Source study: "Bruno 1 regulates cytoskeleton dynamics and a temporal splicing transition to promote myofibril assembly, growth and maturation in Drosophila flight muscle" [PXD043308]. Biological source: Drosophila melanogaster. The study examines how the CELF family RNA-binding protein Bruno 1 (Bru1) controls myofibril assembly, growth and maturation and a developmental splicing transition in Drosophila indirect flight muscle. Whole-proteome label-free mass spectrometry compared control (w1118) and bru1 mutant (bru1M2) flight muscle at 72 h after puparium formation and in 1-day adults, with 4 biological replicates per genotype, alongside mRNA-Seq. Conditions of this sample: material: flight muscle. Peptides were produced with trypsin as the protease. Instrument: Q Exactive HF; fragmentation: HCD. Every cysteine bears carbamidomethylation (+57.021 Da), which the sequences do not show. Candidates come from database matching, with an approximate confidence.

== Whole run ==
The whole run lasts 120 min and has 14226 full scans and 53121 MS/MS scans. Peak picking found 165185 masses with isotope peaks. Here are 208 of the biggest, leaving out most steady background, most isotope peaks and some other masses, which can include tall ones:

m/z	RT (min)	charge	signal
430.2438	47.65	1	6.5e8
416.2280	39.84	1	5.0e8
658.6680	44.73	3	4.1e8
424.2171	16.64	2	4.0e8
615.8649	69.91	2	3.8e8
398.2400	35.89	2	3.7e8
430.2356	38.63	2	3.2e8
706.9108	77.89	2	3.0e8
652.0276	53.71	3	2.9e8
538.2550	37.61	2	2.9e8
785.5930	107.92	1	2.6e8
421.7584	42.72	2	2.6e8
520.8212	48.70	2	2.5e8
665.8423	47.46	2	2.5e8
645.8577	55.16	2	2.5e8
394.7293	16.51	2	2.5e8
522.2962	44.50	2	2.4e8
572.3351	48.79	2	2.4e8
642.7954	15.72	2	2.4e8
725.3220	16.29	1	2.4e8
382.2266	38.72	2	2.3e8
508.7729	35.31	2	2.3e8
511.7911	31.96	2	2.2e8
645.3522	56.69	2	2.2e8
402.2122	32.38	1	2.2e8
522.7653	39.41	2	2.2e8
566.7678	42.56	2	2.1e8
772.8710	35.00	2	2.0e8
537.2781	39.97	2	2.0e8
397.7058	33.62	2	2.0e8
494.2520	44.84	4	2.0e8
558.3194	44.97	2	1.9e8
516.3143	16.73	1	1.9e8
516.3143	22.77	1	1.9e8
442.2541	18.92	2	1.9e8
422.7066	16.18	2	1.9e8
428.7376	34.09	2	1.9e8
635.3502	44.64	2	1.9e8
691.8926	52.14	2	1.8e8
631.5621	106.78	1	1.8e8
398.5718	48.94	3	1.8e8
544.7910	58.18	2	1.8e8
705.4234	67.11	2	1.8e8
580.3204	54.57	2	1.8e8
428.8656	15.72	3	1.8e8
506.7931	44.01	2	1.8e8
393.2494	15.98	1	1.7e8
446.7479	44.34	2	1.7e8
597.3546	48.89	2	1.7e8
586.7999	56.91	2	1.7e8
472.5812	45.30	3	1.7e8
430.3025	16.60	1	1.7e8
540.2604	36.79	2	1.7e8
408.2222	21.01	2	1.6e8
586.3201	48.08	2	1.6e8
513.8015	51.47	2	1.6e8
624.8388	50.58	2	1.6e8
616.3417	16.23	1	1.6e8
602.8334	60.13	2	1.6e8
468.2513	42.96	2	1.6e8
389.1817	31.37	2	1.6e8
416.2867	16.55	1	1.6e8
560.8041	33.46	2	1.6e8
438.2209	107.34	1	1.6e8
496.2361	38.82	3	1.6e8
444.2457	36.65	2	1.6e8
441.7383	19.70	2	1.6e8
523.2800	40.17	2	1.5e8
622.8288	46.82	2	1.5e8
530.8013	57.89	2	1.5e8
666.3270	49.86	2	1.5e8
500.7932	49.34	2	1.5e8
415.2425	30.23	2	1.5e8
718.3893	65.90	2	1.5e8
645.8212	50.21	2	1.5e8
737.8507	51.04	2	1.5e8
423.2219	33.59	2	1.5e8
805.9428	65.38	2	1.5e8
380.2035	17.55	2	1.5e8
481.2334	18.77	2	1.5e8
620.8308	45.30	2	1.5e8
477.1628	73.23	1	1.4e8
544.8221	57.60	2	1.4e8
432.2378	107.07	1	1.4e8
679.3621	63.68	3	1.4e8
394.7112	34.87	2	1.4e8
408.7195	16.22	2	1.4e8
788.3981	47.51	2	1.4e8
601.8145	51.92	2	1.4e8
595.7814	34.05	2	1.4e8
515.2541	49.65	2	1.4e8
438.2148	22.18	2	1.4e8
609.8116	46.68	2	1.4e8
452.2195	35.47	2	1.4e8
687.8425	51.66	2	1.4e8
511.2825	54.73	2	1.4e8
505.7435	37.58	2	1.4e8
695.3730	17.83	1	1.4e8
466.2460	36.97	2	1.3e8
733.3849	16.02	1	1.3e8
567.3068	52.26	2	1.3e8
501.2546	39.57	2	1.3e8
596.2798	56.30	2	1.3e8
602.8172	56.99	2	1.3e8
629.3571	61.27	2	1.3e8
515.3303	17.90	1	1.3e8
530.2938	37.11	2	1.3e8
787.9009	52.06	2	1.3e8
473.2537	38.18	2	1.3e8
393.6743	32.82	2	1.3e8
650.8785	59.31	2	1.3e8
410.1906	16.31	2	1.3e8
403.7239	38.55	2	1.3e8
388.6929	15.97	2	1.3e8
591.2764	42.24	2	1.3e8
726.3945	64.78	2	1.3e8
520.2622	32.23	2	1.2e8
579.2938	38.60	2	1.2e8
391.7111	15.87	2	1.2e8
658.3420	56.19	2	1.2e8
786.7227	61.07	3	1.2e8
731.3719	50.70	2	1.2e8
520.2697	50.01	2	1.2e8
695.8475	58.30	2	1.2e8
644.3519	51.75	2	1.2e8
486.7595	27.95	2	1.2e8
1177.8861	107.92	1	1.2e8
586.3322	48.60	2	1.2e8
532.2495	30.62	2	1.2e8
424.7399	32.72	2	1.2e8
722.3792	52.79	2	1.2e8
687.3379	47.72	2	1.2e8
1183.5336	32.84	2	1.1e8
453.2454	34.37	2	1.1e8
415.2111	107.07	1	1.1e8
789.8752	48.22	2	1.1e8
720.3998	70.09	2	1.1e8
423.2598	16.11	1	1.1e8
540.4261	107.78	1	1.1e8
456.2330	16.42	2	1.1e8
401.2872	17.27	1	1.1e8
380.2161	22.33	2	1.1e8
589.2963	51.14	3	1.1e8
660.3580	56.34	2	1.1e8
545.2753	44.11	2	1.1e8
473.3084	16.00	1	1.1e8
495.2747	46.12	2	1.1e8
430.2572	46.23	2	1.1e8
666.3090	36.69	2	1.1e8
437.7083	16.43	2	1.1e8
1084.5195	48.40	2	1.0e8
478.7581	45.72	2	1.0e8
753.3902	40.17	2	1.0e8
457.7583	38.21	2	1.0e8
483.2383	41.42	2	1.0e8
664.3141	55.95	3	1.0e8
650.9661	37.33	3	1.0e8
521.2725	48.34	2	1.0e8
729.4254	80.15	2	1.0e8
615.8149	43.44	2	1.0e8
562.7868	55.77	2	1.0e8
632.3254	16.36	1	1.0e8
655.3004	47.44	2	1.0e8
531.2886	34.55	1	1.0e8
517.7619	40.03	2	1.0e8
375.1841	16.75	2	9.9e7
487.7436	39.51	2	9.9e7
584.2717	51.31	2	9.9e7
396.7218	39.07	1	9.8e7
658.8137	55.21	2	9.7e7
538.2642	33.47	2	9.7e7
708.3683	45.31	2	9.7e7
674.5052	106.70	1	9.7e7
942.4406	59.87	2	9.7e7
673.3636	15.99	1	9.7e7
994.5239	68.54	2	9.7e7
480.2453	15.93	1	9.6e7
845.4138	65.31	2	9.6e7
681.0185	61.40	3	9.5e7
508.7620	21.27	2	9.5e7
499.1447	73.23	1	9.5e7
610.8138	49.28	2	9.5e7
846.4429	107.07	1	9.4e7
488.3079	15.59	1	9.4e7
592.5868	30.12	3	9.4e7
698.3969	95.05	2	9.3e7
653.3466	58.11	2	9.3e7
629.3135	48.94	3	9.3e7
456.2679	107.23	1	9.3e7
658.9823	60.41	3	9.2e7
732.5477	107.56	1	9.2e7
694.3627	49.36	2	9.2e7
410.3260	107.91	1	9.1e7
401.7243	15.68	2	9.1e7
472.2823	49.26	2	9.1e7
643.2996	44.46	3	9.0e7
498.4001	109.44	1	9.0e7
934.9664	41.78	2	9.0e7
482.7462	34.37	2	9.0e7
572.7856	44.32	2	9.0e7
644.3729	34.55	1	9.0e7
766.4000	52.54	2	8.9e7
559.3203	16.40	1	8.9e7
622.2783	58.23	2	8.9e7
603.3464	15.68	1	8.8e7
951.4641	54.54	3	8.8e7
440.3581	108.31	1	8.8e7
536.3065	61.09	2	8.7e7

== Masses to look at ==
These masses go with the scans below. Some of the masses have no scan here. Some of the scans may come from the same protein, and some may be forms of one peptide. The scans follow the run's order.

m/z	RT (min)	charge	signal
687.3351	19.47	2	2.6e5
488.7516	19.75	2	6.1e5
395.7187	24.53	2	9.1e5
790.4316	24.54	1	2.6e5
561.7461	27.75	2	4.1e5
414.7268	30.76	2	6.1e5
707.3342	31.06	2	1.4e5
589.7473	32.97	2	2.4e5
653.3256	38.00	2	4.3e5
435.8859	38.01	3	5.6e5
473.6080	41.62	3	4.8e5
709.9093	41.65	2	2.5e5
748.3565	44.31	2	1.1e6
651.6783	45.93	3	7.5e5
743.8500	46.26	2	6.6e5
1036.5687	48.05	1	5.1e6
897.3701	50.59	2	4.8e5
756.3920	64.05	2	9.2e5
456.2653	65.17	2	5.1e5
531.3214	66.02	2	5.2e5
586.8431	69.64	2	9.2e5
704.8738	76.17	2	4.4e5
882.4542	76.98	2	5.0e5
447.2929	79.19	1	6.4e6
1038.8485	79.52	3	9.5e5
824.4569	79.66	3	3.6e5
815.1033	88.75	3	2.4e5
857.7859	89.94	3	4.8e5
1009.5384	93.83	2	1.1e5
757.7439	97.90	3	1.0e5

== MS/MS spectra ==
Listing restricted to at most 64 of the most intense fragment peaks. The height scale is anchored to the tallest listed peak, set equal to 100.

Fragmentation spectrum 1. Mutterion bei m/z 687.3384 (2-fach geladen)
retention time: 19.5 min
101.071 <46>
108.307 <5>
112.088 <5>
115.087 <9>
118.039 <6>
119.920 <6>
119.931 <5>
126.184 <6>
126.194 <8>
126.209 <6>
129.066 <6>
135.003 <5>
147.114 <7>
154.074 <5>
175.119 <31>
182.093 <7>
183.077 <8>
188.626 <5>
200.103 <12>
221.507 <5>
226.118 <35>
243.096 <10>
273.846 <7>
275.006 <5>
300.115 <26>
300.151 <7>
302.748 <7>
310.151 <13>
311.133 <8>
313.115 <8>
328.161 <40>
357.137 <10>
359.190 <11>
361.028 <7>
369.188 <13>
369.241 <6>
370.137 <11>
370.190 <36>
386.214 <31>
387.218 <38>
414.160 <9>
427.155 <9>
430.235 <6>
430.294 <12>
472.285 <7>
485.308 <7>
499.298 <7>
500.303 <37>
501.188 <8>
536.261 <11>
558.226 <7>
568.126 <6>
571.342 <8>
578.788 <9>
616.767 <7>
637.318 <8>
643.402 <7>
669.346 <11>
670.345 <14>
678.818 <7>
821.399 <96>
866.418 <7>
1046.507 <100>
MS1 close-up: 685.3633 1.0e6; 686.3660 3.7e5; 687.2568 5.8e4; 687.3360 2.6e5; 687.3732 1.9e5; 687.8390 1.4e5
Interpreted peaks:
| m/z | ion |
|---|---|
| 1046.507 | y11 |
| 821.399 | y9 |
| 101.071 | a1 |
| 328.161 | b3 |
| 226.118 | internal QP |
| 310.151 | b3-H2O |
| 200.103 | b2 |
| 536.261 | y6 |
| 578.788 | y12-H2O²⁺ |
| 637.318 | y7 |
| 183.077 | b2-NH3 |
| 311.133 | b3-NH3 |
| 678.818 | precursor-NH3²⁺ |
| 147.114 | y1 |
| 182.093 | b2-H2O |
Candidate: QAQPQPSTSSASGK (0.90)
Source protein: Protein purity of essence (poe, Q9VLT5)

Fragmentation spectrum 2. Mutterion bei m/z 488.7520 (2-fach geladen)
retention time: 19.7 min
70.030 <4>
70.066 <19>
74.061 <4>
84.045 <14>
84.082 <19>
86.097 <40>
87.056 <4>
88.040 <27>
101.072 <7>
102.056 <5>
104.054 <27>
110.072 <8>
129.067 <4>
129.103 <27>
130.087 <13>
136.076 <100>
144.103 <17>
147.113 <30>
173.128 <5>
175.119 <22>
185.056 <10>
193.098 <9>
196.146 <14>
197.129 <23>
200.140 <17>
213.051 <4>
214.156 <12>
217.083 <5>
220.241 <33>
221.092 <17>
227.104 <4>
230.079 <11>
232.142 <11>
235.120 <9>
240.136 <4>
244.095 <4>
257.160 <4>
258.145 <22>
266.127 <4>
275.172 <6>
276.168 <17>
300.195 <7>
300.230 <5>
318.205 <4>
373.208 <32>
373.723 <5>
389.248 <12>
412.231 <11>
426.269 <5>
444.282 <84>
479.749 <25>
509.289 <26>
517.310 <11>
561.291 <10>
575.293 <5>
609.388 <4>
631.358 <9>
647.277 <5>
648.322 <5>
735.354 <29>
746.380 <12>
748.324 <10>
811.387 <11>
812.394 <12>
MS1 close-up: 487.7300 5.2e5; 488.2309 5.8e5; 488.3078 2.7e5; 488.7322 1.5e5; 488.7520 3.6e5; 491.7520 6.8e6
Interpreted peaks:
| m/z | ion |
|---|---|
| 86.097 | imm. L/I |
| 373.208 | y3 |
| 147.113 | y1 |
| 735.354 | y7 |
| 129.103 | y1-H2O |
| 479.749 | precursor-H2O²⁺ |
| 258.145 | y2-H2O |
| 84.082 | imm. K-NH3 |
| 70.066 | imm. P |
| 84.045 | imm. E-H2O |
| 130.087 | y1-NH3 |
| 214.156 | a2 |
| 561.291 | y5 |
| 101.072 | a1 |
| 102.056 | imm. E |
| 648.322 | y6 |
| 74.061 | imm. T |
Candidate: QLSSSTPEK (0.99)
Source protein: Protein purity of essence (poe, Q9VLT5)

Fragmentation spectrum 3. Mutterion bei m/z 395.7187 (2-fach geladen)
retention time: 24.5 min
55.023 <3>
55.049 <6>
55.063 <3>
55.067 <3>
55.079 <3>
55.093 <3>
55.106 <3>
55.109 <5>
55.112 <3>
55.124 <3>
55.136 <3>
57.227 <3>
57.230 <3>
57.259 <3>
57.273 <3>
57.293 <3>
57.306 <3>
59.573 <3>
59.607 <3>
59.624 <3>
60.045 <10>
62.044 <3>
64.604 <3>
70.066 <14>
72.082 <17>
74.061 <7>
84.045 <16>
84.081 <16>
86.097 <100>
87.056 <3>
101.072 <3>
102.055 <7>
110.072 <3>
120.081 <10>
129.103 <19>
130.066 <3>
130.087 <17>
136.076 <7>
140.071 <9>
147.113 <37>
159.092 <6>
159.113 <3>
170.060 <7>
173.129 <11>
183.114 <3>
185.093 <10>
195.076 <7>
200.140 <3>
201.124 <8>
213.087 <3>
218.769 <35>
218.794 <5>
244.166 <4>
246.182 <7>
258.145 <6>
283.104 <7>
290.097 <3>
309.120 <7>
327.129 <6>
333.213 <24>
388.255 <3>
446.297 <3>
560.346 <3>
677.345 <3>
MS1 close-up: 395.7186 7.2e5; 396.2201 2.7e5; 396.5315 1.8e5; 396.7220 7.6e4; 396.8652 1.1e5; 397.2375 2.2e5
Interpreted peaks:
| m/z | ion |
|---|---|
| 86.097 | imm. L/I |
| 147.113 | y1 |
| 333.213 | y3 |
| 129.103 | y1-H2O |
| 72.082 | imm. V |
| 130.087 | y1-NH3 |
| 84.081 | imm. K-NH3 |
| 84.045 | imm. E-H2O |
| 173.129 | internal IS-CO |
| 60.045 | imm. S |
| 201.124 | internal IS |
| 102.055 | a1 |
| 246.182 | y2 |
| 74.061 | imm. T |
| 327.129 | b3-H2O |
| 87.056 | imm. N |
| 213.087 | b2-H2O |
| 560.346 | y5 |
| 183.114 | internal IS-H2O |
| 446.297 | y4 |
Candidate: ETNISVK (0.85) or LSSDLQK (0.10)
Different peptides fit this precursor.

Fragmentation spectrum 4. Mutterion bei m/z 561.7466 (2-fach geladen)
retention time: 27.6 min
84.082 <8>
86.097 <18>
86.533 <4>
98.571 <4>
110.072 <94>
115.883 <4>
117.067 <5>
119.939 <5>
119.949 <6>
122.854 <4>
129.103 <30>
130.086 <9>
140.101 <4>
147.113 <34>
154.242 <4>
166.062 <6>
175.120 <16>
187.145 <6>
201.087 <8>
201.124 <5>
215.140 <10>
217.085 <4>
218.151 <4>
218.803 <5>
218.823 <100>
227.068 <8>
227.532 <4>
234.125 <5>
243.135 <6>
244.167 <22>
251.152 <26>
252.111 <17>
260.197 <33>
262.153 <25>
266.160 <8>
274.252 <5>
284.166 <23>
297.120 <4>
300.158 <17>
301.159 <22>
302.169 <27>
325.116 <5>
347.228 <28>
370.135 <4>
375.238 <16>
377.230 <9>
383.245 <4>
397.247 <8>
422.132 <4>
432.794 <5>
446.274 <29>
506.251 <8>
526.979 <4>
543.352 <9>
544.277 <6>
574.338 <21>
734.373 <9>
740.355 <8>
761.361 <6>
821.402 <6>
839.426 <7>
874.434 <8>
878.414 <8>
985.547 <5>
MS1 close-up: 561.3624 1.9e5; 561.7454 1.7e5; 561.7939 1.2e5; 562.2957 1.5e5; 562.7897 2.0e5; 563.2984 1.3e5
Interpreted peaks:
| m/z | ion |
|---|---|
| 446.274 | y4 |
| 262.153 | y2 |
| 574.338 | y5 |
| 86.097 | imm. L/I |
| 375.238 | y3 |
| 175.120 | y1 |
| 734.373 | y6 |
| 878.414 | y8 |
| 227.068 | b2-H2O |
| 821.402 | y7 |
| 217.085 | a2 |
Candidate: EDGSCQALSR (0.99)
Source protein: Protein purity of essence (poe, Q9VLT5)

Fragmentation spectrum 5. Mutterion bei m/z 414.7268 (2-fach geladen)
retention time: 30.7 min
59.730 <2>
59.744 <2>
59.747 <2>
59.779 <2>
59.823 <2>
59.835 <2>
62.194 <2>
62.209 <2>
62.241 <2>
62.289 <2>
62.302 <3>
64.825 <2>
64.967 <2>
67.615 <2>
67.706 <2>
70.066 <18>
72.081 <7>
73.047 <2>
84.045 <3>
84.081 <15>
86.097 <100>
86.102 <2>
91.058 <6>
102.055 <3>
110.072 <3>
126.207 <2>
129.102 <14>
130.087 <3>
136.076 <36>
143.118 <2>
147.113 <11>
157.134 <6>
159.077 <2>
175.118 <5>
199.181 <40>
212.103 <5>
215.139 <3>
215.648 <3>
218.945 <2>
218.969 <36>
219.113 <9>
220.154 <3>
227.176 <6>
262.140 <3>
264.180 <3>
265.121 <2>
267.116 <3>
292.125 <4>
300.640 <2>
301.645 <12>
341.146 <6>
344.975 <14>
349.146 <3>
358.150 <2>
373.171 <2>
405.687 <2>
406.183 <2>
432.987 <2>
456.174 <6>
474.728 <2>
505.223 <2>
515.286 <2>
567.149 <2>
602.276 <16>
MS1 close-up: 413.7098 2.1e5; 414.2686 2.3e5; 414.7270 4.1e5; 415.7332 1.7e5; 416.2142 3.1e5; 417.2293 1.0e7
Interpreted peaks:
| m/z | ion |
|---|---|
| 86.097 | imm. L/I |
| 199.181 | a2 |
| 70.066 | imm. P |
| 602.276 | y5 |
| 84.081 | imm. K-NH3 |
| 129.102 | y1-H2O |
| 301.645 | y5²⁺ |
| 147.113 | y1 |
| 456.174 | internal PNED |
| 227.176 | b2 |
| 341.146 | internal PNE |
| 212.103 | internal PN |
| 102.055 | imm. E |
| 130.087 | y1-NH3 |
| 84.045 | imm. E-H2O |
| 262.140 | y2 |
| 373.171 | y3-H2O |
| 505.223 | y4 |
Candidate: LLPNEDK (0.80)
Source protein: Protein purity of essence (poe, Q9VLT5), if the peptide is right

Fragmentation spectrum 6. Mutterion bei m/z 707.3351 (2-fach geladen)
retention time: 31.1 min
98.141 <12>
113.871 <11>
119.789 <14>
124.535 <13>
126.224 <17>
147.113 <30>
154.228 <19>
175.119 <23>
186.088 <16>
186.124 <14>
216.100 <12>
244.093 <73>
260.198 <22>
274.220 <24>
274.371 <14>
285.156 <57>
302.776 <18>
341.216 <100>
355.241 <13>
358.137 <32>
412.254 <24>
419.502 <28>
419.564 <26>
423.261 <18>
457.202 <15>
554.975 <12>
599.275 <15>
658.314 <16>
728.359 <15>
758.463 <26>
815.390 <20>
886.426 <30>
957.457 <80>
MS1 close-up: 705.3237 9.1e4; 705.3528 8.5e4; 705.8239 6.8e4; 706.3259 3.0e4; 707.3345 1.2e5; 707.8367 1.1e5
Interpreted peaks:
| m/z | ion |
|---|---|
| 341.216 | y3 |
| 957.457 | y11 |
| 244.093 | b2 |
| 285.156 | internal NVA |
| 358.137 | b3 |
| 886.426 | y10 |
| 147.113 | y1 |
| 412.254 | y4 |
| 815.390 | y9 |
| 728.359 | y8 |
| 457.202 | b4 |
| 599.275 | b6 |
| 216.100 | a2 |
Candidate: DQNVAASGGSDAPPK (0.99)
Source protein: Protein purity of essence (poe, Q9VLT5)

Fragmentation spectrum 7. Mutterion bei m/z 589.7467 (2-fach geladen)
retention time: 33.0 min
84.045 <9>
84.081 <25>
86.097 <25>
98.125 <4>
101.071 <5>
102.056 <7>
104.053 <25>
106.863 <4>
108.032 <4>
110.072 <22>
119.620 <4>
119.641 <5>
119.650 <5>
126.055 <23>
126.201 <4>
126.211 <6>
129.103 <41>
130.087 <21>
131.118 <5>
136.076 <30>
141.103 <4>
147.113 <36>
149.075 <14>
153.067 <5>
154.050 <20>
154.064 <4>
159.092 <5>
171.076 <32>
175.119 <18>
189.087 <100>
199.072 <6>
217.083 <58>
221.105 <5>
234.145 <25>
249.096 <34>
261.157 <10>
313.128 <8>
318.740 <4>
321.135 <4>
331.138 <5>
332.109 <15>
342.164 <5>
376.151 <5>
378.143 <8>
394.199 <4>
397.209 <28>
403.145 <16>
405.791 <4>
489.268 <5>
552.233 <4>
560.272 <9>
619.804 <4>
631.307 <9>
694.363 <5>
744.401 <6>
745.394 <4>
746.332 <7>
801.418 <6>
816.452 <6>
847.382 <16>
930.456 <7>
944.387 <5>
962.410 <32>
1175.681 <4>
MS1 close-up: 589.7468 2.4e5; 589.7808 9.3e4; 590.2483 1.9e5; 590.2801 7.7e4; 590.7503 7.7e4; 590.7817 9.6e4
Interpreted peaks:
| m/z | ion |
|---|---|
| 189.087 | a2 |
| 217.083 | b2 |
| 129.103 | y1-H2O |
| 147.113 | y1 |
| 962.410 | y8 |
| 136.076 | imm. Y |
| 397.209 | y3 |
| 84.081 | imm. K-NH3 |
| 234.145 | y2 |
| 130.087 | y1-NH3 |
| 847.382 | y7 |
| 403.145 | internal DTDA |
| 332.109 | b3 |
| 560.272 | y4 |
| 84.045 | imm. E-H2O |
| 631.307 | y5 |
| 746.332 | y6 |
| 102.056 | imm. E |
| 199.072 | b2-H2O |
Candidate: SEDTDAYYSK (0.99)
Source protein: Protein purity of essence (poe, Q9VLT5)

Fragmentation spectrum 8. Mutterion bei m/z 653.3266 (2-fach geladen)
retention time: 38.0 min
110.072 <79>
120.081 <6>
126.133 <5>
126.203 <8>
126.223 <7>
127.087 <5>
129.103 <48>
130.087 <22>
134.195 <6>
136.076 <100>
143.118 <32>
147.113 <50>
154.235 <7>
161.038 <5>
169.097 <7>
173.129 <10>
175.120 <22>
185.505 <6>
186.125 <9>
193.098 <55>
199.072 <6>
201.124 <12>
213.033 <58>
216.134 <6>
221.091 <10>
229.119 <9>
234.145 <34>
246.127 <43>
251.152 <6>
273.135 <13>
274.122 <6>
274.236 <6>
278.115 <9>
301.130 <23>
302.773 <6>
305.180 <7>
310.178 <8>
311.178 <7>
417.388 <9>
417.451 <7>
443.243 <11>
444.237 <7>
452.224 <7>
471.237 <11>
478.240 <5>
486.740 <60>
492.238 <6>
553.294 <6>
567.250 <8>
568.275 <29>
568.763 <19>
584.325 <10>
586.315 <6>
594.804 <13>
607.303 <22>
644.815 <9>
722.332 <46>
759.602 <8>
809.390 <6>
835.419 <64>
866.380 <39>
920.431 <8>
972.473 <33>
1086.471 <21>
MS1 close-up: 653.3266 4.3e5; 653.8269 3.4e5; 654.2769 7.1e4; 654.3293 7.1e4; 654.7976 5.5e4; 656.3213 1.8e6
Interpreted peaks:
| m/z | ion |
|---|---|
| 136.076 | imm. Y |
| 110.072 | imm. H |
| 835.419 | y8 |
| 486.740 | y9²⁺ |
| 147.113 | y1 |
| 129.103 | y1-H2O |
| 722.332 | y7 |
| 234.145 | y2 |
| 972.473 | y9 |
| 143.118 | a2 |
| 568.275 | y10²⁺ |
| 301.130 | internal YH |
| 607.303 | y6 |
| 130.087 | y1-NH3 |
| 273.135 | internal YH-CO |
| 201.124 | internal LD-CO |
| 443.243 | a4 |
| 471.237 | b4 |
| 584.325 | b5 |
| 229.119 | internal LD |
| 644.815 | precursor-NH3²⁺ |
| 305.180 | y3 |
| 492.238 | b9-H2O²⁺ |
| 251.152 | internal HL |
| 216.134 | y2-H2O |
Candidate: GIYHLDTNSASK (0.99)
Source protein: Protein purity of essence (poe, Q9VLT5)
Likely also present: GYGYGNQDYNR/2 at m/z 653.78, with y1 175.120, b2 221.091, b3 278.115, y3 452.224, y4 567.250, y7 866.380

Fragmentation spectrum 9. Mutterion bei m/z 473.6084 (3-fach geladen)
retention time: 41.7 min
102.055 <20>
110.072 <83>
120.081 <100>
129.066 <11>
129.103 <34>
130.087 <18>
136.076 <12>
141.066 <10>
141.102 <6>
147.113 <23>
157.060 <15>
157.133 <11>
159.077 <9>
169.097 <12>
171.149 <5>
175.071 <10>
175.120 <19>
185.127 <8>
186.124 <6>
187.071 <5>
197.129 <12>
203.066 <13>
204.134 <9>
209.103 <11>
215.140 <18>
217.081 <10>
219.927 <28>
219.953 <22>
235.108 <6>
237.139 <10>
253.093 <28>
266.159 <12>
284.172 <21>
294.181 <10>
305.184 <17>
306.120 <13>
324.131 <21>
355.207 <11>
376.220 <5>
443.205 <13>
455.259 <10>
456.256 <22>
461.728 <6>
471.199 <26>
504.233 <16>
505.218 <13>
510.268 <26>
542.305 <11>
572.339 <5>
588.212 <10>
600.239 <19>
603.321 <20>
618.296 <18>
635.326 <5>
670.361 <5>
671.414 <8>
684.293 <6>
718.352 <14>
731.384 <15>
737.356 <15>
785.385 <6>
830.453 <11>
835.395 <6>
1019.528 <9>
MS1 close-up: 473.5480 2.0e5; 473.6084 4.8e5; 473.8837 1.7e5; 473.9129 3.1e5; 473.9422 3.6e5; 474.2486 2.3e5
Interpreted peaks:
| m/z | ion |
|---|---|
| 110.072 | imm. H |
| 129.103 | y1-H2O |
| 147.113 | y1 |
| 618.296 | b5-NH3 |
| 130.087 | y1-NH3 |
| 305.184 | y3 |
| 504.233 | b4-H2O |
| 731.384 | b6-NH3 |
| 505.218 | b4-NH3 |
| 830.453 | b7-NH3 |
| 455.259 | y5-H2O |
| 237.139 | y5²⁺ |
| 204.134 | y2 |
| 671.414 | y7 |
| 186.124 | y2-H2O |
| 572.339 | y6 |
| 635.326 | b5 |
| 376.220 | y4 |
Candidate: QQQHIIVVPATGK (0.99)
Source protein: GEO08316p1 (BcDNA:RH32180, Q9VDG3)
Likely also present: HDAFETDFTAHK/3 at m/z 473.55, with b2 253.093, y2 284.172, b3 324.131, y3 355.207, y4 456.256, b4 471.199, b5 600.239, y5 603.321, y6 718.352

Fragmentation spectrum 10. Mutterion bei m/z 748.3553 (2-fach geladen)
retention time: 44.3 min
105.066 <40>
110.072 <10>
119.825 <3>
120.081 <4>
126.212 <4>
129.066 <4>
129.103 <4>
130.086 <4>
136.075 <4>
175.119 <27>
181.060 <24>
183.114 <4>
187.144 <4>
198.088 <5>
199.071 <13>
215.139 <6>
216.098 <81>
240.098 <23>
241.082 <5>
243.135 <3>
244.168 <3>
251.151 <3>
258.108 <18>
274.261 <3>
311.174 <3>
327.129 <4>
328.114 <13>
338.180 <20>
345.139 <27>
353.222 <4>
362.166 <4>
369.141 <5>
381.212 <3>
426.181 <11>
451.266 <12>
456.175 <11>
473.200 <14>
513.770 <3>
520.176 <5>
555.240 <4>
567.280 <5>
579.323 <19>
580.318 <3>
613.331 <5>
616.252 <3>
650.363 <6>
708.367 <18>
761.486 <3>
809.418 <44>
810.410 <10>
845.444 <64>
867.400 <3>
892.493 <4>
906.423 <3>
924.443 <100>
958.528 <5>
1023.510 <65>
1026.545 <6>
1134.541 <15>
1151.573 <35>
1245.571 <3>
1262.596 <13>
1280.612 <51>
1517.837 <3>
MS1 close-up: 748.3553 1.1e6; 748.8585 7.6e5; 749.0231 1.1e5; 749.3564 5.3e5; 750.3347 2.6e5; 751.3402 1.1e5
Interpreted peaks:
| m/z | ion |
|---|---|
| 924.443 | y7 |
| 216.098 | b2 |
| 1023.510 | y8 |
| 1280.612 | y10 |
| 809.418 | y6 |
| 1151.573 | y9 |
| 175.119 | y1 |
| 345.139 | b3 |
| 240.098 | internal QE-H2O |
| 338.180 | y2 |
| 579.323 | y4 |
| 708.367 | y5 |
| 258.108 | internal QE |
| 1134.541 | y9-NH3 |
| 473.200 | b4 |
| 328.114 | b3-NH3 |
| 199.071 | b2-NH3 |
| 1262.596 | y10-H2O |
| 451.266 | y3 |
| 456.175 | b4-NH3 |
| 198.088 | b2-H2O |
| 567.280 | y9-H2O²⁺ |
| 136.075 | imm. Y |
| 555.240 | b5-NH3 |
| 327.129 | b3-H2O |
| 906.423 | y7-H2O |
Candidate: SQEQVDTEQLYR (0.99)
Source protein: Protein purity of essence (poe, Q9VLT5)

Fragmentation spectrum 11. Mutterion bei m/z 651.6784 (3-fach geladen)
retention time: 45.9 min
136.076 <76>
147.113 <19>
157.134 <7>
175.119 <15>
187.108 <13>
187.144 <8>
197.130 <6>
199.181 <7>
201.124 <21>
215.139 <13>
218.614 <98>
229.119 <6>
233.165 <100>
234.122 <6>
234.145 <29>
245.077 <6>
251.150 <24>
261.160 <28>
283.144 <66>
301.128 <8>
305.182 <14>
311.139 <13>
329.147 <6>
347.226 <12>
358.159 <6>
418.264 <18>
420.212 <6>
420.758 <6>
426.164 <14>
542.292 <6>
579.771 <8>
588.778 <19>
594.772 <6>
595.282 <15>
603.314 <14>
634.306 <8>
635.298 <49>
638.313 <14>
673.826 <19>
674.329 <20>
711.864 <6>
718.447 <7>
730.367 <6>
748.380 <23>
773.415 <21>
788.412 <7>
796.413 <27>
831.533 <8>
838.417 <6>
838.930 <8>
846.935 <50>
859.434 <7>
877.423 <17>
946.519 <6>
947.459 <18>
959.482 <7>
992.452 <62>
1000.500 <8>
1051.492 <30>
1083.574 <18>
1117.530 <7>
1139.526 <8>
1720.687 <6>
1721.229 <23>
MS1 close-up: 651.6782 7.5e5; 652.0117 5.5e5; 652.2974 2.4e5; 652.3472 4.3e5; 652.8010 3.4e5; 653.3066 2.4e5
Interpreted peaks:
| m/z | ion |
|---|---|
| 233.165 | a2 |
| 846.935 | y16²⁺ |
| 234.145 | y2 |
| 261.160 | b2 |
| 796.413 | y15²⁺ |
| 201.124 | y4-NH3²⁺ |
| 147.113 | y1 |
| 418.264 | y4 |
| 1083.574 | y10 |
| 595.282 | b11-H2O²⁺ |
| 347.226 | y3 |
| 838.417 | y16-NH3²⁺ |
| 542.292 | y10²⁺ |
| 946.519 | y9 |
Candidate: FLTGLSNHHEATQVAISK (0.90)
Source protein: Protein purity of essence (poe, Q9VLT5)

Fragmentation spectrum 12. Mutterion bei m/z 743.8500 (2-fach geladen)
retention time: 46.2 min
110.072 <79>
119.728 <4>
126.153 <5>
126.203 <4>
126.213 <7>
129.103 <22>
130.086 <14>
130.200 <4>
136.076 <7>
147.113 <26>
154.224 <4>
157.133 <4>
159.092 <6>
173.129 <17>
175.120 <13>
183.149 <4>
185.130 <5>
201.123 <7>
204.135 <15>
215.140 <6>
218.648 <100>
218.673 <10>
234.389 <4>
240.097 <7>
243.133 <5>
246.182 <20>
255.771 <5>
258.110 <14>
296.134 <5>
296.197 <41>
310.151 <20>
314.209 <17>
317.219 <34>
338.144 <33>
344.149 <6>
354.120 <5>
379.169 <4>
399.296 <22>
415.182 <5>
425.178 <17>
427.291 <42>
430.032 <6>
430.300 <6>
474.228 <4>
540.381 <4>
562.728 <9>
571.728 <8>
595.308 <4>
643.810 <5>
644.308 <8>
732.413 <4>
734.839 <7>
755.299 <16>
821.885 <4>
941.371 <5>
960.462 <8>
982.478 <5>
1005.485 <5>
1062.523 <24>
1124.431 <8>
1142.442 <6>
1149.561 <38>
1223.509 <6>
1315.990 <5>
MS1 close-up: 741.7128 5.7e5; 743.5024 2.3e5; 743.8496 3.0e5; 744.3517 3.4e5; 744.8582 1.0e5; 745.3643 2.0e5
Interpreted peaks:
| m/z | ion |
|---|---|
| 110.072 | imm. H |
| 1149.561 | y11 |
| 338.144 | b3 |
| 147.113 | y1 |
| 1062.523 | y10 |
| 129.103 | y1-H2O |
| 310.151 | a3 |
| 246.182 | y2 |
| 425.178 | b4 |
| 755.299 | b8 |
| 130.086 | y1-NH3 |
| 562.728 | b11-H2O²⁺ |
| 571.728 | b11²⁺ |
| 1124.431 | b11-H2O |
| 644.308 | y12²⁺ M+1 |
| 734.839 | precursor-H2O²⁺ |
| 1142.442 | b11 |
| 159.092 | imm. W |
| 1223.509 | b12-H2O |
| 643.810 | y12²⁺ |
| 1005.485 | y9 |
| 941.371 | b9 |
| 296.134 | internal AHS |
| 732.413 | y6 |
Candidate: (+42.01)-SAHSGGTDWNSVVK (0.99)
Source protein: Protein purity of essence (poe, Q9VLT5)

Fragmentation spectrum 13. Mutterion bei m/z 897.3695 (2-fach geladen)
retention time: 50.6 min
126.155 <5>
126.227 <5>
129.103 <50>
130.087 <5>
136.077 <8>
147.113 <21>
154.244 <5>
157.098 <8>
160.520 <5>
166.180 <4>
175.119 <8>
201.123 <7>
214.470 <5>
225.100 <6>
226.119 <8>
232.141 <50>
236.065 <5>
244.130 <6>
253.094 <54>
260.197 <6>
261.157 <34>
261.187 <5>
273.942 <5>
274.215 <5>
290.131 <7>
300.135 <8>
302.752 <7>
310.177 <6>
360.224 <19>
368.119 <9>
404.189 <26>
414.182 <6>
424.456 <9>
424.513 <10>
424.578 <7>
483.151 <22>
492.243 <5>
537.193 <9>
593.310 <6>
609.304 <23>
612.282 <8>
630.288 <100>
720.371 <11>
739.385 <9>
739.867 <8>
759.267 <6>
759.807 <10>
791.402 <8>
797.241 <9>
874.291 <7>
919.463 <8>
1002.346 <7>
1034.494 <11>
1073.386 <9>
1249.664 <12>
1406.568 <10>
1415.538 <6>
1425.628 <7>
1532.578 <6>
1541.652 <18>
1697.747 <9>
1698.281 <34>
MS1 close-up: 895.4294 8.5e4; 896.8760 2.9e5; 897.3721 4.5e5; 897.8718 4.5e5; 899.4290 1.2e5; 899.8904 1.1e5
Interpreted peaks:
| m/z | ion |
|---|---|
| 253.094 | b2 |
| 129.103 | y1-H2O |
| 261.157 | y2 |
| 483.151 | b4 |
| 147.113 | y1 |
| 360.224 | y3 |
| 1034.494 | y9 |
| 720.371 | y6 |
| 368.119 | b3 |
| 1073.386 | b9 |
| 537.193 | b9²⁺ |
| 919.463 | y8 |
| 791.402 | y7 |
| 1425.628 | y12 |
| 874.291 | b7 |
| 1002.346 | b8 |
| 225.100 | a2 |
| 244.130 | y2-NH3 |
| 1532.578 | b13 |
| 1415.538 | b12-H2O |
| 759.267 | b6 |
| 130.087 | y1-NH3 |
Candidate: DHDDFEDQACSIVNK as its M+1 isotope (0.90)
Source protein: Protein purity of essence (poe, Q9VLT5)

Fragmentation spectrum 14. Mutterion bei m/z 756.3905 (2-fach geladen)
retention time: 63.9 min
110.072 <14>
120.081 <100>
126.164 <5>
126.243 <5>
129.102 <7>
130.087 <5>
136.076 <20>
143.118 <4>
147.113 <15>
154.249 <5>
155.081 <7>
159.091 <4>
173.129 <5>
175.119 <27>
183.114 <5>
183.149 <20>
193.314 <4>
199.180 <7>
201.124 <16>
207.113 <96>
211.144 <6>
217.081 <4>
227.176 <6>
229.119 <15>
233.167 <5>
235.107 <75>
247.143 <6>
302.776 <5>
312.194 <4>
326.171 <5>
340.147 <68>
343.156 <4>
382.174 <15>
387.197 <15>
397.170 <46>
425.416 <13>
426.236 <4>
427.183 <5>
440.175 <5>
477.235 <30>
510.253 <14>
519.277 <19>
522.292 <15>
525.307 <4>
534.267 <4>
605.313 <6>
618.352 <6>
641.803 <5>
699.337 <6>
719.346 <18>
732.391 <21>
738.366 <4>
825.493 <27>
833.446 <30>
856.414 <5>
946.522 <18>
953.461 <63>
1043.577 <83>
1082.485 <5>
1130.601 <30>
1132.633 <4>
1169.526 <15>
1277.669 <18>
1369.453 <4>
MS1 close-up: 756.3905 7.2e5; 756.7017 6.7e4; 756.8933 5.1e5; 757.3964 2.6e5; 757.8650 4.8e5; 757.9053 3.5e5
Interpreted peaks:
| m/z | ion |
|---|---|
| 120.081 | imm. F |
| 207.113 | a2 |
| 1043.577 | y10 |
| 235.107 | b2 |
| 833.446 | y8 |
| 1130.601 | y11 |
| 732.391 | y7 |
| 183.149 | internal PL-CO |
| 519.277 | y5 |
| 946.522 | y9 |
| 1277.669 | y12 |
| 147.113 | y1 |
| 522.292 | y10²⁺ |
| 382.174 | b3 |
| 129.102 | y1-H2O |
| 211.144 | internal PL |
| 618.352 | y6 |
| 130.087 | y1-NH3 |
| 217.081 | internal SE |
| 312.194 | internal PLT |
| 426.236 | internal PLTN |
| 525.307 | internal PLTNV |
Candidate: SFFSPLTNVSEGVK (0.99)
Source protein: Protein purity of essence (poe, Q9VLT5)

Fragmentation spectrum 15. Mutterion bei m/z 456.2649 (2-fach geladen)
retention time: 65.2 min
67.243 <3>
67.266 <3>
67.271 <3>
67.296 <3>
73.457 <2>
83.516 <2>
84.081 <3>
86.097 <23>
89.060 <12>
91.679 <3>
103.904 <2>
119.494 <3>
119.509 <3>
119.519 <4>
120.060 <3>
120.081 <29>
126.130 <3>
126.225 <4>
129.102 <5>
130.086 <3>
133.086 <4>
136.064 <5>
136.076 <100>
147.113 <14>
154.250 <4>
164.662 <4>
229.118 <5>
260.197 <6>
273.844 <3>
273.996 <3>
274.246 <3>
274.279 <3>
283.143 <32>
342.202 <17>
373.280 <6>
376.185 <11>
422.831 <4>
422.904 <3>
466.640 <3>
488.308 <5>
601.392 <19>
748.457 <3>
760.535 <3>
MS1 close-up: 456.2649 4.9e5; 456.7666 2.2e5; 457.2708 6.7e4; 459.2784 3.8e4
Interpreted peaks:
| m/z | ion |
|---|---|
| 136.076 | imm. Y |
| 283.143 | a2 |
| 120.081 | imm. F |
| 86.097 | imm. L/I |
| 601.392 | y5 |
| 342.202 | internal IDL |
| 147.113 | y1 |
| 376.185 | internal FID |
| 373.280 | y3 |
| 260.197 | y2 |
| 229.118 | internal ID |
| 488.308 | y4 |
| 129.102 | y1-H2O |
| 748.457 | y6 |
| 84.081 | imm. K-NH3 |
| 130.086 | y1-NH3 |
Candidate: YFIDLLK (0.99)
Source protein: Protein purity of essence (poe, Q9VLT5)

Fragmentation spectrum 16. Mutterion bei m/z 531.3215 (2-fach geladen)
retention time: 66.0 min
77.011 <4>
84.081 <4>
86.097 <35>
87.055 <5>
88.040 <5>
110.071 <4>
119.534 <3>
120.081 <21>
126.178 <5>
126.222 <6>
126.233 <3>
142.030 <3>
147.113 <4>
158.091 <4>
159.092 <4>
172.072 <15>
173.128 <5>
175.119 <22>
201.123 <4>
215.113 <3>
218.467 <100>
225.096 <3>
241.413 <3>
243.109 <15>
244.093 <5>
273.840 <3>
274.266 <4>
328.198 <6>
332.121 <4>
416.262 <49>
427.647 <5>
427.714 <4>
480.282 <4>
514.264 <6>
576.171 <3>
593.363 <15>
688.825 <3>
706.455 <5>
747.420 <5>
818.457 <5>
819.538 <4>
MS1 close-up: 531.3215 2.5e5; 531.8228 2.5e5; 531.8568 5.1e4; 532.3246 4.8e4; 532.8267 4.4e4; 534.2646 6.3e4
Interpreted peaks:
| m/z | ion |
|---|---|
| 86.097 | imm. L/I |
| 120.081 | imm. F |
| 243.109 | b3 |
| 172.072 | b2 |
| 593.363 | y5 |
| 706.455 | y6 |
| 87.055 | a1 |
| 480.282 | y4 |
| 147.113 | y1 |
| 819.538 | y7 |
| 84.081 | imm. K-NH3 |
| 215.113 | a3 |
| 225.096 | b3-H2O |
Candidate: NGALLLSFVK (0.99)
Source protein: Protein purity of essence (poe, Q9VLT5)

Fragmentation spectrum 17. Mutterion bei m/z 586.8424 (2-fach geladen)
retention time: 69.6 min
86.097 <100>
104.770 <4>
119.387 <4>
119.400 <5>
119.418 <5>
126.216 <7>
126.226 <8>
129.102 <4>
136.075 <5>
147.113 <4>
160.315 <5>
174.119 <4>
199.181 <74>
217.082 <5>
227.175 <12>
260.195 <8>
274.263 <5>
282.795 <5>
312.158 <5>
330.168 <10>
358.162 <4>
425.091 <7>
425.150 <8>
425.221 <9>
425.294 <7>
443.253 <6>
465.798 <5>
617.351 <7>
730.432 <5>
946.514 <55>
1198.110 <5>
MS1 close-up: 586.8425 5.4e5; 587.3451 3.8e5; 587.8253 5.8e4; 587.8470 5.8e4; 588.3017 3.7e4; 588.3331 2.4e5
Interpreted peaks:
| m/z | ion |
|---|---|
| 86.097 | imm. L/I |
| 199.181 | a2 |
| 946.514 | y8 |
| 227.175 | b2 |
| 330.168 | internal LSE |
| 260.195 | y2 |
| 617.351 | y5 |
| 443.253 | b4 |
| 217.082 | internal SE |
| 730.432 | y6 |
| 147.113 | y1 |
| 358.162 | internal IED |
| 129.102 | y1-H2O |
Candidate: LLSELIEDLK (0.99)
Source protein: Protein purity of essence (poe, Q9VLT5)

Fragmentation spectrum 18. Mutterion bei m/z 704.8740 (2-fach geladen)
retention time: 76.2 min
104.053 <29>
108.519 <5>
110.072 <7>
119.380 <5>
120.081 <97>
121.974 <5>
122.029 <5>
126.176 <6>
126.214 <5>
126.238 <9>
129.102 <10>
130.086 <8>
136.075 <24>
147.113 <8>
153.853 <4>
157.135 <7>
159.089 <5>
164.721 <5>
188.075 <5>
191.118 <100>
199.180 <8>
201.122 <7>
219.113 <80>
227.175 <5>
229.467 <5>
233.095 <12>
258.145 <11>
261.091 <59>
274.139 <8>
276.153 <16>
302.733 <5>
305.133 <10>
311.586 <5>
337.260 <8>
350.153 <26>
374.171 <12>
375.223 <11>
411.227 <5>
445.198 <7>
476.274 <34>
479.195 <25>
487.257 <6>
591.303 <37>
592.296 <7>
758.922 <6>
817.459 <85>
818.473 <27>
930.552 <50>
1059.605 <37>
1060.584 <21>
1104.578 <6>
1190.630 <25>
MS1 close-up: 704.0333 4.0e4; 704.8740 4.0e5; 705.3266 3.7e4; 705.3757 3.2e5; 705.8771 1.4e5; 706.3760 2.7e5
Interpreted peaks:
| m/z | ion |
|---|---|
| 191.118 | a2 |
| 120.081 | imm. F |
| 817.459 | y7 |
| 219.113 | b2 |
| 261.091 | internal ME |
| 930.552 | y8 |
| 591.303 | y5 |
| 1059.605 | y9 |
| 476.274 | y4 |
| 104.053 | imm. M |
| 350.153 | b3 |
| 1190.630 | y10 |
| 479.195 | b4 |
| 276.153 | y2 |
| 233.095 | internal ME-CO |
| 374.171 | internal MEI |
| 258.145 | y2-H2O |
| 375.223 | y3 |
| 129.102 | y1-H2O |
| 130.086 | y1-NH3 |
| 147.113 | y1 |
| 199.180 | internal IL-CO |
| 201.122 | internal TV |
| 487.257 | internal MEIL |
| 227.175 | internal IL |
Candidate: AFMEILIDTVEK (0.99)
Source protein: Protein purity of essence (poe, Q9VLT5)

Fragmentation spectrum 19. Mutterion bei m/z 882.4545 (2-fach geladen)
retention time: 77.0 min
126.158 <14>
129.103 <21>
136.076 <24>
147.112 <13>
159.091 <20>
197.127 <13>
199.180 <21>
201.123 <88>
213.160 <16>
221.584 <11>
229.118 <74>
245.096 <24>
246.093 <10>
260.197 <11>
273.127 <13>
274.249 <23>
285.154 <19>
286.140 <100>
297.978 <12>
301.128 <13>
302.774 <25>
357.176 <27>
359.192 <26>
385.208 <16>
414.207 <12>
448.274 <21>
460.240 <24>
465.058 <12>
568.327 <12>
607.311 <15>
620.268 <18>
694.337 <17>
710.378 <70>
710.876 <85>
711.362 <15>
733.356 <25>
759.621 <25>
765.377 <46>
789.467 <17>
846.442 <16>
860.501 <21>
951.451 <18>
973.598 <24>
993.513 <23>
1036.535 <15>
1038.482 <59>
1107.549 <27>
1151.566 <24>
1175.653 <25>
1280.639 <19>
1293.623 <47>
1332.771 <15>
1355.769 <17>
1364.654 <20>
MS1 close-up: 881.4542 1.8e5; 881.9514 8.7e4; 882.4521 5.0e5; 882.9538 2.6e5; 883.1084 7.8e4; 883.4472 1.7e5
Interpreted peaks:
| m/z | ion |
|---|---|
| 286.140 | b3 |
| 201.123 | a2 |
| 229.118 | b2 |
| 1293.623 | y10 |
| 1107.549 | y9 |
| 357.176 | internal DGLA |
| 359.192 | y3 |
| 733.356 | y6 |
| 460.240 | y4 |
| 993.513 | y8 |
| 129.103 | y1-H2O |
| 1364.654 | y11 |
| 159.091 | imm. W |
| 620.268 | y5 |
| 846.442 | y7 |
| 147.112 | y1 |
Candidate: LDGLAWNFILCTPDK as its M+1 isotope (0.90)
Source protein: Protein purity of essence (poe, Q9VLT5)

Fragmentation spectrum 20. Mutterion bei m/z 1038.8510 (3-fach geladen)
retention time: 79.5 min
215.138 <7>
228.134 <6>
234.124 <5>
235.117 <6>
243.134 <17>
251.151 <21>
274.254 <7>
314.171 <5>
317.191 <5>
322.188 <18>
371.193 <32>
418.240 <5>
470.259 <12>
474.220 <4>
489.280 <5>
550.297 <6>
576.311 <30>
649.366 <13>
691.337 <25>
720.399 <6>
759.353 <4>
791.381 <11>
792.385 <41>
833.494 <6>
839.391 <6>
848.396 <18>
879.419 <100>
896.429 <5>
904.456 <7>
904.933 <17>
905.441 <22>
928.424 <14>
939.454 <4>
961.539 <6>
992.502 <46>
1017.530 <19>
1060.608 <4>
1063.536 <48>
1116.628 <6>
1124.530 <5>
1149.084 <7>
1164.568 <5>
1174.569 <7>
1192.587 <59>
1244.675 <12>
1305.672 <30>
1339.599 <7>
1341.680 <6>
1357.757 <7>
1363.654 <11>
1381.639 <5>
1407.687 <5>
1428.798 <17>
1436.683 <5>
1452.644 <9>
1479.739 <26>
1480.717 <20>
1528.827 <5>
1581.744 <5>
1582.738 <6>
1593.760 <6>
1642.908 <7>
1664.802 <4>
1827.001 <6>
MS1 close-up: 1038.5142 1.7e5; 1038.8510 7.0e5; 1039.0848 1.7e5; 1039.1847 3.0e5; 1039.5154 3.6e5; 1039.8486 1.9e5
Interpreted peaks:
| m/z | ion |
|---|---|
| 879.419 | y9 |
| 1192.587 | y12 |
| 1063.536 | y11 |
| 992.502 | y10 |
| 792.385 | y8 |
| 371.193 | b3 |
| 1305.672 | y13 |
| 576.311 | y6 |
| 691.337 | y7 |
| 905.441 | b17²⁺ M+1 |
| 848.396 | b16²⁺ |
| 243.134 | b2 |
| 904.933 | b17²⁺ |
| 470.259 | b4 |
| 1363.654 | b13-H2O |
| 791.381 | b15²⁺ |
| 1174.569 | y12-H2O |
| 215.138 | a2 |
| 228.134 | internal QV |
| 839.391 | b16-H2O²⁺ |
| 1582.738 | b15 M+1 |
| 1581.744 | b15 |
| 314.171 | internal LAE |
| 418.240 | y4 |
| 1124.530 | b10 |
| 1381.639 | b13 |
| 317.191 | y3 |
| 489.280 | y5 |
| 896.429 | b17-NH3²⁺ |
| 759.353 | b7 |
Candidate: LEQVSSDEHVGSLAENLLEALSTDSATAAR as its M+1 isotope (0.99)
Source protein: Protein purity of essence (poe, Q9VLT5)

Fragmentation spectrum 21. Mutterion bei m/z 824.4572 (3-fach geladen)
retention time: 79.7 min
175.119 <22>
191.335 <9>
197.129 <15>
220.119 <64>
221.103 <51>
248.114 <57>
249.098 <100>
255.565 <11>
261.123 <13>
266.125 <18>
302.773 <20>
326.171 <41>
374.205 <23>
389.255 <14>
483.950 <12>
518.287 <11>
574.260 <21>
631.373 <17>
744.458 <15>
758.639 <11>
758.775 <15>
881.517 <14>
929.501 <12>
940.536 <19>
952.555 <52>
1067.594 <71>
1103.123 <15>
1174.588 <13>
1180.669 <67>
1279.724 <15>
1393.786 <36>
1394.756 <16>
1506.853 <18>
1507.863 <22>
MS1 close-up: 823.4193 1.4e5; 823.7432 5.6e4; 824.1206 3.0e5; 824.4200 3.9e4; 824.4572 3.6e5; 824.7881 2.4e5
Interpreted peaks:
| m/z | ion |
|---|---|
| 249.098 | b2-NH3 |
| 1067.594 | y9 |
| 1180.669 | y10 |
| 248.114 | b2-H2O |
| 952.555 | y8 |
| 326.171 | internal PVE |
| 1393.786 | y12 |
| 374.205 | internal PYI |
| 1507.863 | y13 M+1 |
| 175.119 | y1 |
| 574.260 | b5-NH3 |
| 940.536 | y16²⁺ |
| 1506.853 | y13 |
| 266.125 | b2 |
| 631.373 | y5 |
| 1279.724 | y11 |
| 197.129 | internal PV |
| 744.458 | y6 |
| 1103.123 | y19²⁺ |
| 881.517 | y7 |
| 389.255 | y3 |
| 261.123 | internal PY |
| 1174.588 | b10-NH3 |
| 518.287 | y4 |
Candidate: QHPVEPYILNVIDAHIIELTR as its M+1 isotope (0.99)
Source protein: Protein purity of essence (poe, Q9VLT5)

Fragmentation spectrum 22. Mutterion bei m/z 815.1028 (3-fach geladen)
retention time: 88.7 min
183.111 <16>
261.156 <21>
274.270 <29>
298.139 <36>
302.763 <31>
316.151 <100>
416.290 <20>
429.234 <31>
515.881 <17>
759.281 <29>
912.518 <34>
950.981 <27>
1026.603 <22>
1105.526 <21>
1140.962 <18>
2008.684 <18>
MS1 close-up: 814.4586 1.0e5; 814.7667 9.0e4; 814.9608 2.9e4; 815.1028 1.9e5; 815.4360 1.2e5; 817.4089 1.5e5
Interpreted peaks:
| m/z | ion |
|---|---|
| 316.151 | b3 |
| 298.139 | b3-H2O |
| 429.234 | b4 |
| 950.981 | y17²⁺ |
| 261.156 | y2 |
| 183.111 | b2-H2O |
Candidate: LSDLILFDSLVAHMQAVAWANK as its M+1 isotope (0.60)
Source protein: Protein purity of essence (poe, Q9VLT5), if the peptide is right

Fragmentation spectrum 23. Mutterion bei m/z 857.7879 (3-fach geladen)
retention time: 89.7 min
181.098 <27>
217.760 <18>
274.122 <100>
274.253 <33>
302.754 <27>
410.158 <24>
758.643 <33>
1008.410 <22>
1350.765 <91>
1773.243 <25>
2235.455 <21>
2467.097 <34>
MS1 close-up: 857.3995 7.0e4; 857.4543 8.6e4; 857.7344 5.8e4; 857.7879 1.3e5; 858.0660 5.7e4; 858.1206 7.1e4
Interpreted peaks:
| m/z | ion |
|---|---|
| 274.122 | b2 |
| 1350.765 | y12 |
| 1008.410 | b8 |
Candidate: ICVENNYDIVPTLMGIVLELHK as its M+1 isotope (0.60)
Source protein: Protein purity of essence (poe, Q9VLT5), if the peptide is right

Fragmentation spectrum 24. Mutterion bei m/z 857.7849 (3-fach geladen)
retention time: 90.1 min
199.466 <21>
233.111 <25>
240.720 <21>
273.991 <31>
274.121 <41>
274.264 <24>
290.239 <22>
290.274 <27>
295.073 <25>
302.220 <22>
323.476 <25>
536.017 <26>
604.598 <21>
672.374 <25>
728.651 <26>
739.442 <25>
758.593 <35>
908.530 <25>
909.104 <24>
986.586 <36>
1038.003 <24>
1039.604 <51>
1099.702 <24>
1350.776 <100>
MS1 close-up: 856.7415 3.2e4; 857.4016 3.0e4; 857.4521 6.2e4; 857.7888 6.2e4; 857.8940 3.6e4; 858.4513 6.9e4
Interpreted peaks:
| m/z | ion |
|---|---|
| 1350.776 | y12 |
| 1039.604 | y9 |
| 274.121 | b2 |
Candidate: ICVENNYDIVPTLMGIVLELHK as its M+1 isotope (0.55)
Source protein: Protein purity of essence (poe, Q9VLT5), if the peptide is right

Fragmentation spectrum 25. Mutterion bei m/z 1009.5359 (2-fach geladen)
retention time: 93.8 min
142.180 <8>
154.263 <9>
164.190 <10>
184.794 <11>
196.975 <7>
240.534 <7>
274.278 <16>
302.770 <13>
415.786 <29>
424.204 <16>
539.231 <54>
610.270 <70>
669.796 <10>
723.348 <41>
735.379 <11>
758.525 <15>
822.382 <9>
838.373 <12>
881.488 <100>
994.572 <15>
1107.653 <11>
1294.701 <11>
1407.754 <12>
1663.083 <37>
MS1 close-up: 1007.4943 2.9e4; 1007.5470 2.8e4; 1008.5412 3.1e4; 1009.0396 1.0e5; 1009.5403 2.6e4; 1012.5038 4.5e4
Interpreted peaks:
| m/z | ion |
|---|---|
| 723.348 | y5 |
| 1294.701 | b12 |
Candidate: TVSLIHSSLERADRNYR as its M+1 isotope (0.45)
Source protein: Protein purity of essence (poe, Q9VLT5), if the peptide is right

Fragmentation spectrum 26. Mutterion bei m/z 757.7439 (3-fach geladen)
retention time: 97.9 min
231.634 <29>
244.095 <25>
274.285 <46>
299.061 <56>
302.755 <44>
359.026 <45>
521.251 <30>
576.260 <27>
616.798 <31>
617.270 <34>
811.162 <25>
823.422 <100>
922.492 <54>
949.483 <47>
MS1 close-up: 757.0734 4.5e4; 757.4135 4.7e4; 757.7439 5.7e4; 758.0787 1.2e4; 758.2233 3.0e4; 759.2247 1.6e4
Interpreted peaks:
| m/z | ion |
|---|---|
| 823.422 | y7 |
| 922.492 | y8 |
| 949.483 | b8 |
| 244.095 | b2 |
Candidate: DQQVLHDLLTALVDYVEIGK as its M+2 isotope (0.60)
Source protein: Protein purity of essence (poe, Q9VLT5), if the peptide is right

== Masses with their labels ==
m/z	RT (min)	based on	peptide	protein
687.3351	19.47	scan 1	QAQPQPSTSSASGK	poe
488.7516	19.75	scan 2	QLSSSTPEK	poe
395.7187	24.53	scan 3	ETNISVK	-
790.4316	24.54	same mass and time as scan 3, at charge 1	ETNISVK	-
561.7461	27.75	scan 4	EDGSCQALSR	poe
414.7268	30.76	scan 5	LLPNEDK (uncertain)	poe, if the peptide is right
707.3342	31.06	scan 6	DQNVAASGGSDAPPK	poe
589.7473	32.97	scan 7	SEDTDAYYSK	poe
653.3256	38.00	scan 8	GIYHLDTNSASK	poe
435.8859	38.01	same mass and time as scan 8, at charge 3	GIYHLDTNSASK	poe
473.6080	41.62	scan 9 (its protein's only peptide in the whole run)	QQQHIIVVPATGK	GEO08316p1 (Q9VDG3) (rests on one peptide)
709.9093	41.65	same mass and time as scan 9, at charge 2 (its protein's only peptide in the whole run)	QQQHIIVVPATGK	GEO08316p1 (Q9VDG3) (rests on one peptide)
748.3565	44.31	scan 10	SQEQVDTEQLYR	poe
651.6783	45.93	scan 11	FLTGLSNHHEATQVAISK	poe
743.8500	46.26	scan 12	(+42.01)-SAHSGGTDWNSVVK	poe
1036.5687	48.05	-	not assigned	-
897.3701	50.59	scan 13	DHDDFEDQACSIVNK as its M+1 isotope	poe
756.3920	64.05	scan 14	SFFSPLTNVSEGVK	poe
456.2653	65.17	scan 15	YFIDLLK	poe
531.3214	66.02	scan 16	NGALLLSFVK	poe
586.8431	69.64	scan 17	LLSELIEDLK	poe
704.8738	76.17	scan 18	AFMEILIDTVEK	poe
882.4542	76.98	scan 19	LDGLAWNFILCTPDK as its M+1 isotope	poe
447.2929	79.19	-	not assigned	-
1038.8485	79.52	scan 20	LEQVSSDEHVGSLAENLLEALSTDSATAAR as its M+1 isotope	poe
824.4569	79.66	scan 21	QHPVEPYILNVIDAHIIELTR as its M+1 isotope	poe
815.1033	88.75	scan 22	LSDLILFDSLVAHMQAVAWANK as its M+1 isotope (uncertain)	poe, if the peptide is right
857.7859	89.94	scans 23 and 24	ICVENNYDIVPTLMGIVLELHK as its M+1 isotope (uncertain)	poe, if the peptide is right
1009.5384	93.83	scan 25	TVSLIHSSLERADRNYR as its M+1 isotope (only a guess)	poe, if the peptide is right
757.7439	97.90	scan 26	DQQVLHDLLTALVDYVEIGK as its M+2 isotope (uncertain)	poe, if the peptide is right

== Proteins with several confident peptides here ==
- Scans 1, 2, 4, 6, 7, 8, 10, 11, 12, 13, 14, 15, 16, 17, 18, 19, 20 and 21: 18 peptides of Protein purity of essence (poe, Q9VLT5). These scans cover residues 2-15, 355-369, 470-479, 956-970, 1221-1229, 1283-1303, 1638-1647, 1854-1863, 2259-2284, 2812-2818, 3489-3502, 3510-3519, 4202-4216, 4434-4445, 4590-4601, 4853-4870 and 4879-4908 of its 5322 residues. Scans 5, 22, 23, 24, 25 and 26 may belong here too.